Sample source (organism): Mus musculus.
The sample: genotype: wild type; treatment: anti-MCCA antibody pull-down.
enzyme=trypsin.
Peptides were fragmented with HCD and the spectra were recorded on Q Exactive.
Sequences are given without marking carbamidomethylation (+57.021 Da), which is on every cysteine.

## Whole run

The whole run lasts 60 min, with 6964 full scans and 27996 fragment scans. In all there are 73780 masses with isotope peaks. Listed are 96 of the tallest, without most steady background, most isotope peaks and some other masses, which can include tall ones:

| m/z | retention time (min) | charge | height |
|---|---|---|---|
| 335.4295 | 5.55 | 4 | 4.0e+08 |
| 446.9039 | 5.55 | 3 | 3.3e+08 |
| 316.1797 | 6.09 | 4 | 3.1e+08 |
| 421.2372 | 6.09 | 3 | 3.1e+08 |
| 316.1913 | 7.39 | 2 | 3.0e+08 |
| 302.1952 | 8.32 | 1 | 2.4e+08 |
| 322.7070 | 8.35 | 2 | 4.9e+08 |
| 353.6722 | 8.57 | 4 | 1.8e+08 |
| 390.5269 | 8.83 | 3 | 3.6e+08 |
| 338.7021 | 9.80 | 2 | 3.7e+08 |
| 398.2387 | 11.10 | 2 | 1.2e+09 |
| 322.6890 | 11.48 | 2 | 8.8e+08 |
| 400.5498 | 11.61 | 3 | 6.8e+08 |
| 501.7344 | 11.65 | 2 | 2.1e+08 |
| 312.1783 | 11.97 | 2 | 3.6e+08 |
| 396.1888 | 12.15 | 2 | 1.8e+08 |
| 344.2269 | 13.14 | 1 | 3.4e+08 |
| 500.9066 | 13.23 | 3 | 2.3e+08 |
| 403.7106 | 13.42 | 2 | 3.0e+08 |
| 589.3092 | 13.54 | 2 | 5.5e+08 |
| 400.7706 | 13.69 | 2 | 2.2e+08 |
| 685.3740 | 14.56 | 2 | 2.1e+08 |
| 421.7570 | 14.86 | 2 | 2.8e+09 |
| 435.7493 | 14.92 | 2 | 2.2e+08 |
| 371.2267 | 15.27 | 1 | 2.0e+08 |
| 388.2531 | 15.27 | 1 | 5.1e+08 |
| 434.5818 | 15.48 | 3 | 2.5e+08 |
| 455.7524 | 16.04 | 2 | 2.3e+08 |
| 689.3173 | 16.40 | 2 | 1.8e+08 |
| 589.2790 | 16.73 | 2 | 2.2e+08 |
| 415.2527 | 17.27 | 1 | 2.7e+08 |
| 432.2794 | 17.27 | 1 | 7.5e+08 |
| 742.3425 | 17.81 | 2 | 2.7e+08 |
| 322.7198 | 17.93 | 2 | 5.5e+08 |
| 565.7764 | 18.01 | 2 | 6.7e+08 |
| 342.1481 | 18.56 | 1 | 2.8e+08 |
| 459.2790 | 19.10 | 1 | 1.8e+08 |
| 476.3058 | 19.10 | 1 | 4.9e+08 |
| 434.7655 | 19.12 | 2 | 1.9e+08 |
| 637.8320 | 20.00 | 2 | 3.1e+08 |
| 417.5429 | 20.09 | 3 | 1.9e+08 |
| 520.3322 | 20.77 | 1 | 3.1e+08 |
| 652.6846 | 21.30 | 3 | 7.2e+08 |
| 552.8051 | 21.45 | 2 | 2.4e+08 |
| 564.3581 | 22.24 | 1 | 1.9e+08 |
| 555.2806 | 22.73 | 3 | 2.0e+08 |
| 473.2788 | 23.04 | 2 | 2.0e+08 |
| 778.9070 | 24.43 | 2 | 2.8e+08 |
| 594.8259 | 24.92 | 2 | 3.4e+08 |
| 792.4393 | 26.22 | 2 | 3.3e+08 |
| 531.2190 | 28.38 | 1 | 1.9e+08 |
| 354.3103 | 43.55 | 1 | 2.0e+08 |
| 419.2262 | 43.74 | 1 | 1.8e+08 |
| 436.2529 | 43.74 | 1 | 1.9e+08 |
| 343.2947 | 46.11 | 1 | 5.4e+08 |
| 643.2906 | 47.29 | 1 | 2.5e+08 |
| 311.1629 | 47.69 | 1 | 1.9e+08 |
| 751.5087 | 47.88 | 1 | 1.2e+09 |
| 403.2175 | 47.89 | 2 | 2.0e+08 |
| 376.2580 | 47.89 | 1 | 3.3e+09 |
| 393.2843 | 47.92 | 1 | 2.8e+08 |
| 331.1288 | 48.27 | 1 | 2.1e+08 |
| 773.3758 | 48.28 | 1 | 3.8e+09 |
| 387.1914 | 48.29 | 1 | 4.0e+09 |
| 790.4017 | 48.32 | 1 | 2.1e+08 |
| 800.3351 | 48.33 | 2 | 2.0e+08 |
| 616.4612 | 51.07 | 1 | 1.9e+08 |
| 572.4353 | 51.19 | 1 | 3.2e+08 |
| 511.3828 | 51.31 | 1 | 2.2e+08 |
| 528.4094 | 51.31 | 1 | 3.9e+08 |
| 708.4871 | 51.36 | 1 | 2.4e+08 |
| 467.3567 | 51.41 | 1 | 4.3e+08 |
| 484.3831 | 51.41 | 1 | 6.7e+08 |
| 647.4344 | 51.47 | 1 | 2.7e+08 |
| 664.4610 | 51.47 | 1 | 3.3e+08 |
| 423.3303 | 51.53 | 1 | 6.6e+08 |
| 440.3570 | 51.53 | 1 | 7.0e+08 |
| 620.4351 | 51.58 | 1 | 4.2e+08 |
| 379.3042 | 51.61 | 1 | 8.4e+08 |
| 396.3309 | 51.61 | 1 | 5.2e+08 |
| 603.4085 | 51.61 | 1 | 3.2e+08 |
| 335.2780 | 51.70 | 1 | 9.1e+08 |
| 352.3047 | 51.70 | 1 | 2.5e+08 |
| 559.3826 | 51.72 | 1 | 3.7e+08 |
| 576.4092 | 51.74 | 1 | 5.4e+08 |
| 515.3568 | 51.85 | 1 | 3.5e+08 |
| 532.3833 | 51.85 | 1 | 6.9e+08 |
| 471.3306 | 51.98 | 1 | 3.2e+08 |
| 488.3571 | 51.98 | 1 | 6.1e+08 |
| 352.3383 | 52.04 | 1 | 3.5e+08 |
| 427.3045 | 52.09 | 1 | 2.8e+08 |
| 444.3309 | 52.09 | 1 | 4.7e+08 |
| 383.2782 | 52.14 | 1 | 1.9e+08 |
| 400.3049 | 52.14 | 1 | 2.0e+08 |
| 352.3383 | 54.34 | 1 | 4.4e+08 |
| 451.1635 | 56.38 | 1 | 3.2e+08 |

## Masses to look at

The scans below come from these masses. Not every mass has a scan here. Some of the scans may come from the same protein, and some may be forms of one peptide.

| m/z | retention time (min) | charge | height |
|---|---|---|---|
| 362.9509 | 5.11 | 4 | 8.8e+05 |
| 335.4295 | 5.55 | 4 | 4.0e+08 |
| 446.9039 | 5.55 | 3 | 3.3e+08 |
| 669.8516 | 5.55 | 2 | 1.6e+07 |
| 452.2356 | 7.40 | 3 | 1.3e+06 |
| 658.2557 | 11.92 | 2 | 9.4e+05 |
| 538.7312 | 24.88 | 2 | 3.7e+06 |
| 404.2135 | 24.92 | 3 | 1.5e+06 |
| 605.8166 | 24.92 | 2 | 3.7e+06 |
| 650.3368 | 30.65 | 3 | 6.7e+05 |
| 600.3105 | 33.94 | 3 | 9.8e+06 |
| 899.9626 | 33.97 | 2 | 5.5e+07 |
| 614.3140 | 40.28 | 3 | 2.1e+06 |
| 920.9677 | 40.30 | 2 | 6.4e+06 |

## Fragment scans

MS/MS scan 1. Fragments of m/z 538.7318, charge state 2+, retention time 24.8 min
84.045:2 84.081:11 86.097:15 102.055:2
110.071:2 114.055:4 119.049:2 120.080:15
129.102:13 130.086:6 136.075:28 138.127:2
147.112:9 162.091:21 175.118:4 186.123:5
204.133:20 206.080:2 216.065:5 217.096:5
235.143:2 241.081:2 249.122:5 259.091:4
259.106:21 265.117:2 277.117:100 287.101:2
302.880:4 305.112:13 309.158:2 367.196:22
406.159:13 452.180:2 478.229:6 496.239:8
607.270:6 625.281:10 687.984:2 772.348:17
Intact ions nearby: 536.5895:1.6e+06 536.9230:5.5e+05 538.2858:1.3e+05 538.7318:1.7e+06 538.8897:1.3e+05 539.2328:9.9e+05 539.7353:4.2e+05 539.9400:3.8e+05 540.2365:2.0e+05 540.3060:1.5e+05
Likeliest peptide: [Delta:H(2)C(2)]-DYFEEYGK
Assignment confidence: 85%
Other candidates: nothing close
From: Heterogeneous nuclear ribonucleoproteins A2/B1 (Hnrnpa2b1, O88569)
Peaks accounted for:
84.045:2 [immonium E-H2O] 84.081:11 [immonium K-NH3] 86.097:15 [unassigned] 102.055:2 [immonium E]
110.071:2 [unassigned] 114.055:4 [a1+] 119.049:2 [unassigned] 120.080:15 [immonium F]
129.102:13 [y1-H2O+] 130.086:6 [y1-NH3+] 136.075:28 [immonium Y] 138.127:2 [unassigned]
147.112:9 [y1+] 162.091:21 [unassigned] 175.118:4 [unassigned] 186.123:5 [y2-H2O+]
204.133:20 [y2+] 206.080:2 [unassigned] 216.065:5 [unassigned] 217.096:5 [unassigned]
235.143:2 [unassigned] 241.081:2 [int(EE-H2O)] 249.122:5 [unassigned] 259.091:4 [int(EE)]
259.106:21 [unassigned] 265.117:2 [unassigned] 277.117:100 [a2+] 287.101:2 [b2-H2O+]
302.880:4 [unassigned] 305.112:13 [b2+] 309.158:2 [unassigned] 367.196:22 [y3+]
406.159:13 [int(FEE)] 452.180:2 [b3+] 478.229:6 [y4-H2O+] 496.239:8 [y4+]
607.270:6 [y5-H2O+] 625.281:10 [y5+] 687.984:2 [unassigned] 772.348:17 [y6+]

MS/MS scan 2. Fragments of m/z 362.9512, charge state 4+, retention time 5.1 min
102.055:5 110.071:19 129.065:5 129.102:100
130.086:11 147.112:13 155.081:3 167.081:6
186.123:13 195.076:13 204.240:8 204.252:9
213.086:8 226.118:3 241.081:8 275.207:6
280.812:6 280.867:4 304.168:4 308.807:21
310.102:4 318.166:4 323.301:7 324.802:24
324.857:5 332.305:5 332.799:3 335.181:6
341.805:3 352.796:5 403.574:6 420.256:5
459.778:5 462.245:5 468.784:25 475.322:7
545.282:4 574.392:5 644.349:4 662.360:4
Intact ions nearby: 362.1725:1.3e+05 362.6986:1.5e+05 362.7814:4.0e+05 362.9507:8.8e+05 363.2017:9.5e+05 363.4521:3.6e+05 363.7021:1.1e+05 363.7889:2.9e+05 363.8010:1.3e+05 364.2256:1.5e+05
Likeliest peptide: EE[Dehydrated]SGKPGAHVTVKK
Assignment confidence: 35%
Other candidates: E[Dehydrated]ESGKPGAHVTVKK 35%; EES[Dehydrated]GKPGAHVTVKK 15%
The site of the modification is ambiguous.
From: Heterogeneous nuclear ribonucleoproteins A2/B1 (Hnrnpa2b1, O88569)
Fragments explained for the leading candidate:
102.055:5 [a1+] 110.071:19 [immonium H] 129.065:5 [unassigned] 129.102:100 [y1-H2O+]
130.086:11 [y1-NH3+] 147.112:13 [y1+] 155.081:3 [unassigned] 167.081:6 [unassigned]
186.123:13 [unassigned] 195.076:13 [unassigned] 204.240:8 [unassigned] 204.252:9 [unassigned]
213.086:8 [a2+] 226.118:3 [int(PGA)] 241.081:8 [b2+] 275.207:6 [y2+]
280.812:6 [unassigned] 280.867:4 [unassigned] 304.168:4 [unassigned] 308.807:21 [unassigned]
310.102:4 [b3-H2O+] 318.166:4 [unassigned] 323.301:7 [unassigned] 324.802:24 [unassigned]
324.857:5 [unassigned] 332.305:5 [unassigned] 332.799:3 [unassigned] 335.181:6 [unassigned]
341.805:3 [unassigned] 352.796:5 [unassigned] 403.574:6 [y12+++] 420.256:5 [y8++]
459.778:5 [y9-H2O++] 462.245:5 [int(PGAHV)] 468.784:25 [y9++] 475.322:7 [y4+]
545.282:4 [unassigned] 574.392:5 [y5+] 644.349:4 [unassigned] 662.360:4 [unassigned]

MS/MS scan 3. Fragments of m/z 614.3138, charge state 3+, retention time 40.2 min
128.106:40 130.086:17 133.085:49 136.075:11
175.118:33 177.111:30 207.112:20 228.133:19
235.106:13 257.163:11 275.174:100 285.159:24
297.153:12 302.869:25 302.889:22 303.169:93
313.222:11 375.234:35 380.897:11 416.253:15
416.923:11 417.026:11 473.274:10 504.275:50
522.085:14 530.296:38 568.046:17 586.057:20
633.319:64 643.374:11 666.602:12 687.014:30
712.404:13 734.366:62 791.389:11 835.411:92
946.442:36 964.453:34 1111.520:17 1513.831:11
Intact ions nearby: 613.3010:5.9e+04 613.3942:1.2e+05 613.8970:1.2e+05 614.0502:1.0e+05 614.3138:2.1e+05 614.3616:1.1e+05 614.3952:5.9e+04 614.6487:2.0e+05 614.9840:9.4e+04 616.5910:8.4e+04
Likeliest peptide: [Acetyl]-LFIGGLSFETTEESLR
Assignment confidence: 90%
Other candidates: nothing close
From: Heterogeneous nuclear ribonucleoproteins A2/B1 (Hnrnpa2b1, O88569)
Peaks accounted for:
128.106:40 [a1+] 130.086:17 [unassigned] 133.085:49 [unassigned] 136.075:11 [unassigned]
175.118:33 [y1+] 177.111:30 [unassigned] 207.112:20 [int(SF-CO)] 228.133:19 [int(IGG)]
235.106:13 [int(SF)] 257.163:11 [unassigned] 275.174:100 [a2+] 285.159:24 [b2-H2O+]
297.153:12 [unassigned] 302.869:25 [unassigned] 302.889:22 [unassigned] 303.169:93 [b2+]
313.222:11 [unassigned] 375.234:35 [y3+] 380.897:11 [unassigned] 416.253:15 [b3+]
416.923:11 [unassigned] 417.026:11 [unassigned] 473.274:10 [b4+] 504.275:50 [y4+]
522.085:14 [unassigned] 530.296:38 [b5+] 568.046:17 [unassigned] 586.057:20 [unassigned]
633.319:64 [y5+] 643.374:11 [b6+] 666.602:12 [unassigned] 687.014:30 [unassigned]
712.404:13 [b7-H2O+] 734.366:62 [y6+] 791.389:11 [unassigned] 835.411:92 [y7+]
946.442:36 [y8-H2O+] 964.453:34 [y8+] 1111.520:17 [y9+] 1513.831:11 [unassigned]

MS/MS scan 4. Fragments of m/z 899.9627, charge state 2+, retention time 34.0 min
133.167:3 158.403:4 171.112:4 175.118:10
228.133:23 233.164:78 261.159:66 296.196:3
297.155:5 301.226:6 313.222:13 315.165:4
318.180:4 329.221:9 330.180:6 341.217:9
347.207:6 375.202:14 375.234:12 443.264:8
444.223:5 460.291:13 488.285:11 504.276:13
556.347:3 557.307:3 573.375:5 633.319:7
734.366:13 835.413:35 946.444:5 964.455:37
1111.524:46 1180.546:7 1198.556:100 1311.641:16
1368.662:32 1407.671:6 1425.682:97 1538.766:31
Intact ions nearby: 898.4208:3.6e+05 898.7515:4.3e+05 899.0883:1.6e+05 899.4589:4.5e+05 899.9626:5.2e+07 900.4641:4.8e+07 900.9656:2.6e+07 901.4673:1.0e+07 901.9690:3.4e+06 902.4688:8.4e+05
Relative to scan 3, the neutral mass is about 42.01 Da lighter. Recurring here: that scan's y1+, y3+, y4+, y5+, y6+, y7+, y8+ and y9+. Moved by the same mass: that scan's b2+ to 261.159, b5+ to 488.285.
Likeliest peptide: LFIGGLSFETTEESLR
Assignment confidence: 99%
Other candidates: nothing close
From: Heterogeneous nuclear ribonucleoproteins A2/B1 (Hnrnpa2b1, O88569)
Peaks accounted for:
133.167:3 [unassigned] 158.403:4 [unassigned] 171.112:4 [int(IG)] 175.118:10 [y1+]
228.133:23 [int(IGG)] 233.164:78 [a2+] 261.159:66 [b2+] 296.196:3 [unassigned]
297.155:5 [unassigned] 301.226:6 [unassigned] 313.222:13 [unassigned] 315.165:4 [int(GGLS)]
318.180:4 [int(FIG)] 329.221:9 [unassigned] 330.180:6 [unassigned] 341.217:9 [int(IGGL)]
347.207:6 [unassigned] 375.202:14 [int(FIGG)] 375.234:12 [y3+] 443.264:8 [unassigned]
444.223:5 [unassigned] 460.291:13 [a5+] 488.285:11 [b5+] 504.276:13 [y4+]
556.347:3 [unassigned] 557.307:3 [unassigned] 573.375:5 [unassigned] 633.319:7 [y5+]
734.366:13 [y6+] 835.413:35 [y7+] 946.444:5 [y8-H2O+] 964.455:37 [y8+]
1111.524:46 [y9+] 1180.546:7 [y10-H2O+] 1198.556:100 [y10+] 1311.641:16 [y11+]
1368.662:32 [y12+] 1407.671:6 [y13-H2O+] 1425.682:97 [y13+] 1538.766:31 [y14+]

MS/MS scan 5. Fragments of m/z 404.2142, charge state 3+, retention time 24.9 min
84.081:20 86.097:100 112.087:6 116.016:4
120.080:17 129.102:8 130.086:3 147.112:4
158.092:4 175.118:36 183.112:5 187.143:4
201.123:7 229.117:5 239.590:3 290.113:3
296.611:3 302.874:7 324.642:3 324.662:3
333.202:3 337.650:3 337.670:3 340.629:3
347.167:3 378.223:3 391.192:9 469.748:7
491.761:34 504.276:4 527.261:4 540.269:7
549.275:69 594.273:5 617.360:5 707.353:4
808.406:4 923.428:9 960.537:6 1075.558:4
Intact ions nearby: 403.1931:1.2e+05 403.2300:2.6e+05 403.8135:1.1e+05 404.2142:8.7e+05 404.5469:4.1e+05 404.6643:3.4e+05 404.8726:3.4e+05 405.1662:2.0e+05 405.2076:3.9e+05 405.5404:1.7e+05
Likeliest peptide: IDTIEIITDR with a sodium ion in place of a proton (+21.982 Da) (unlocalised)
Assignment confidence: 90%
Other candidates: nothing close
From: Heterogeneous nuclear ribonucleoproteins A2/B1 (Hnrnpa2b1, O88569)
Peaks accounted for:
84.081:20 [unassigned] 86.097:100 [immonium L/I] 112.087:6 [immonium R-NH3] 116.016:4 [unassigned]
120.080:17 [unassigned] 129.102:8 [unassigned] 130.086:3 [unassigned] 147.112:4 [unassigned]
158.092:4 [y1-NH3+] 175.118:36 [y1+] 183.112:5 [unassigned] 187.143:4 [unassigned]
201.123:7 [unassigned] 229.117:5 [unassigned] 239.590:3 [unassigned] 290.113:3 [unassigned]
296.611:3 [unassigned] 302.874:7 [unassigned] 324.642:3 [unassigned] 324.662:3 [unassigned]
333.202:3 [unassigned] 337.650:3 [unassigned] 337.670:3 [unassigned] 340.629:3 [unassigned]
347.167:3 [unassigned] 378.223:3 [unassigned] 391.192:9 [y3+] 469.748:7 [unassigned]
491.761:34 [unassigned] 504.276:4 [y4+] 527.261:4 [unassigned] 540.269:7 [y9-H2O++]
549.275:69 [y9++] 594.273:5 [b5+] 617.360:5 [y5+] 707.353:4 [b6+]
808.406:4 [unassigned] 923.428:9 [unassigned] 960.537:6 [y8+] 1075.558:4 [unassigned]

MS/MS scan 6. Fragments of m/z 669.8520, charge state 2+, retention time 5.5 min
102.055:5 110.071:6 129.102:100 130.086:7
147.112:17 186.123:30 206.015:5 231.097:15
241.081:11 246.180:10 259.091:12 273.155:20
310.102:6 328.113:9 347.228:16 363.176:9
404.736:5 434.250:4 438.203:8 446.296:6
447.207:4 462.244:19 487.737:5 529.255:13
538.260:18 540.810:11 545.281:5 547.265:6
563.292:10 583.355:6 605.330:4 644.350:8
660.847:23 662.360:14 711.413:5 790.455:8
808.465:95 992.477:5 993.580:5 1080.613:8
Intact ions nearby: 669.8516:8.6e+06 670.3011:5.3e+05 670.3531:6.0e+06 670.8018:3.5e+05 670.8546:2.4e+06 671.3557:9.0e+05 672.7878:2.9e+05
Likeliest peptide: EESGKPGAHVTVK
Assignment confidence: 99%
Other candidates: nothing close
From: Heterogeneous nuclear ribonucleoproteins A2/B1 (Hnrnpa2b1, O88569)
Peaks accounted for:
102.055:5 [a1+] 110.071:6 [immonium H] 129.102:100 [y1-H2O+] 130.086:7 [y1-NH3+]
147.112:17 [y1+] 186.123:30 [int(GK)] 206.015:5 [unassigned] 231.097:15 [a2+]
241.081:11 [b2-H2O+] 246.180:10 [y2+] 259.091:12 [b2+] 273.155:20 [int(SGK)]
310.102:6 [unassigned] 328.113:9 [b3-H2O+] 347.228:16 [y3+] 363.176:9 [int(PGAH)]
404.736:5 [y8++] 434.250:4 [unassigned] 438.203:8 [b9-H2O++] 446.296:6 [y4+]
447.207:4 [b9++] 462.244:19 [int(PGAHV)] 487.737:5 [b10-H2O++] 529.255:13 [unassigned]
538.260:18 [b11-H2O++] 540.810:11 [y11++] 545.281:5 [unassigned] 547.265:6 [b11++]
563.292:10 [int(PGAHVT)] 583.355:6 [y5+] 605.330:4 [y12++] 644.350:8 [unassigned]
660.847:23 [parent-H2O++] 662.360:14 [unassigned] 711.413:5 [y7+] 790.455:8 [y8-H2O+]
808.465:95 [y8+] 992.477:5 [b10+] 993.580:5 [y10+] 1080.613:8 [y11+]

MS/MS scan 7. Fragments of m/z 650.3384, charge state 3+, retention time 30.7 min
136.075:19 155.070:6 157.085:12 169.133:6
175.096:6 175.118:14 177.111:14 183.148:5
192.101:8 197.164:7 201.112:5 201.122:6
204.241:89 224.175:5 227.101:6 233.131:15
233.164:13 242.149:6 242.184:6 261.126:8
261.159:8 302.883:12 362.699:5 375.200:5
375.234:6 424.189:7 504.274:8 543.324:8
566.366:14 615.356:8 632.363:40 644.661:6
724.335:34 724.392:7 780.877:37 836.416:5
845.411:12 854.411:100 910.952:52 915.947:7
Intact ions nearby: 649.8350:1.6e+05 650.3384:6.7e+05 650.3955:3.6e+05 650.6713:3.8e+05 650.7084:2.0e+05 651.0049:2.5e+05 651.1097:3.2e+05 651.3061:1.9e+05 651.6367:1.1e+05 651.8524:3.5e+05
Likeliest peptide: KLFIGGLSFETTEESLR with a sodium ion in place of a proton (+21.982 Da); the site is not settled
Assignment confidence: 40%
Other candidates: nothing close
From: Heterogeneous nuclear ribonucleoproteins A2/B1 (Hnrnpa2b1, O88569), if the peptide is right
Peaks accounted for:
136.075:19 [unassigned] 155.070:6 [unassigned] 157.085:12 [unassigned] 169.133:6 [unassigned]
175.096:6 [unassigned] 175.118:14 [y1+] 177.111:14 [unassigned] 183.148:5 [unassigned]
192.101:8 [unassigned] 197.164:7 [unassigned] 201.112:5 [unassigned] 201.122:6 [int(LS)]
204.241:89 [unassigned] 224.175:5 [b2-H2O+] 227.101:6 [unassigned] 233.131:15 [unassigned]
233.164:13 [int(LF-CO)] 242.149:6 [unassigned] 242.184:6 [b2+] 261.126:8 [unassigned]
261.159:8 [int(LF)] 302.883:12 [unassigned] 362.699:5 [unassigned] 375.200:5 [int(FIGG)]
375.234:6 [y3+] 424.189:7 [unassigned] 504.274:8 [y4+] 543.324:8 [unassigned]
566.366:14 [unassigned] 615.356:8 [unassigned] 632.363:40 [unassigned] 644.661:6 [parent-NH3+++]
724.335:34 [y13++] 724.392:7 [unassigned] 780.877:37 [y14++] 836.416:5 [unassigned]
845.411:12 [y15-H2O++] 854.411:100 [y15++] 910.952:52 [y16++] 915.947:7 [unassigned]

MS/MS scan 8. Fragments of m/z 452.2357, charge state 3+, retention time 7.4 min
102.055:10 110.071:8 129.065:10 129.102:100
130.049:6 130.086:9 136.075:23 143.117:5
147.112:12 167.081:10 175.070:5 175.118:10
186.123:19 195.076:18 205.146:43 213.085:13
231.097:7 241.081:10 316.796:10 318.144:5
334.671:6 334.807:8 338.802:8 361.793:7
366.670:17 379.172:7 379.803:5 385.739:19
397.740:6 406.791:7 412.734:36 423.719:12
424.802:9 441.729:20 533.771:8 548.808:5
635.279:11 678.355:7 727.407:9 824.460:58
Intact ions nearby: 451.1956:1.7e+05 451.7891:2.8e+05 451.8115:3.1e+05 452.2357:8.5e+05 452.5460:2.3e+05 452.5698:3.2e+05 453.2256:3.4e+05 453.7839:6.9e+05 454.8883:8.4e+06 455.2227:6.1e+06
Likeliest peptide: EESGKP[Oxidation]GAHVTVK
Assignment confidence: 30%
Other candidates: EESGKPGAH[Oxidation]VTVK 5%
The site of the modification is ambiguous.
From: Heterogeneous nuclear ribonucleoproteins A2/B1 (Hnrnpa2b1, O88569), if the peptide is right
Fragments explained for the leading candidate:
102.055:10 [a1+] 110.071:8 [immonium H] 129.065:10 [unassigned] 129.102:100 [y1-H2O+]
130.049:6 [unassigned] 130.086:9 [y1-NH3+] 136.075:23 [unassigned] 143.117:5 [unassigned]
147.112:12 [y1+] 167.081:10 [unassigned] 175.070:5 [unassigned] 175.118:10 [unassigned]
186.123:19 [unassigned] 195.076:18 [unassigned] 205.146:43 [unassigned] 213.085:13 [unassigned]
231.097:7 [a2+] 241.081:10 [b2-H2O+] 316.796:10 [unassigned] 318.144:5 [unassigned]
334.671:6 [unassigned] 334.807:8 [unassigned] 338.802:8 [unassigned] 361.793:7 [unassigned]
366.670:17 [unassigned] 379.172:7 [int(P[Oxidation]GAH)] 379.803:5 [unassigned] 385.739:19 [unassigned]
397.740:6 [unassigned] 406.791:7 [unassigned] 412.734:36 [y8++] 423.719:12 [unassigned]
424.802:9 [unassigned] 441.729:20 [unassigned] 533.771:8 [unassigned] 548.808:5 [y11++]
635.279:11 [unassigned] 678.355:7 [unassigned] 727.407:9 [unassigned] 824.460:58 [y8+]

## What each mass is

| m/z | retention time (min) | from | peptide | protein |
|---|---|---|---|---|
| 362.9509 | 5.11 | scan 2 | EE[Dehydrated]SGKPGAHVTVKK (site uncertain) | Hnrnpa2b1 |
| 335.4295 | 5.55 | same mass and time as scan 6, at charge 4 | EESGKPGAHVTVK | Hnrnpa2b1 |
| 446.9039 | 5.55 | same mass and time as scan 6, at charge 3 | EESGKPGAHVTVK | Hnrnpa2b1 |
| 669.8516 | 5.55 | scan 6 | EESGKPGAHVTVK | Hnrnpa2b1 |
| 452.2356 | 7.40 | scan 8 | EESGKP[Oxidation]GAHVTVK (only a guess) | Hnrnpa2b1, if the peptide is right |
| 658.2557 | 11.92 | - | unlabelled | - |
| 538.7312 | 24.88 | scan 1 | [Delta:H(2)C(2)]-DYFEEYGK | Hnrnpa2b1 |
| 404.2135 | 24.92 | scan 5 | IDTIEIITDR + a sodium ion in place of a proton (+21.982 Da) (site open) | Hnrnpa2b1 |
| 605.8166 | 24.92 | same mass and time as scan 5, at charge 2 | IDTIEIITDR and a sodium ion in place of a proton (+21.982 Da), position not fixed by the fragments | Hnrnpa2b1 |
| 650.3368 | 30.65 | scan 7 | KLFIGGLSFETTEESLR with a sodium ion in place of a proton (+21.982 Da); the site is not settled (only a guess) | Hnrnpa2b1, if the peptide is right |
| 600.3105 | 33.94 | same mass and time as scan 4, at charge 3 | LFIGGLSFETTEESLR | Hnrnpa2b1 |
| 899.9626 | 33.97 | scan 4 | LFIGGLSFETTEESLR | Hnrnpa2b1 |
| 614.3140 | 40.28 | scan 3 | [Acetyl]-LFIGGLSFETTEESLR | Hnrnpa2b1 |
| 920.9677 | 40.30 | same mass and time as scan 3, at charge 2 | [Acetyl]-LFIGGLSFETTEESLR | Hnrnpa2b1 |

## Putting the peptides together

- Scans 1, 2, 3, 4, 5 and 6: 5 peptides of Heterogeneous nuclear ribonucleoproteins A2/B1 (Hnrnpa2b1, O88569). These scans cover residues 23-38, 100-113 and 130-147 of its 353 residues. Scans 7 and 8 may belong here too.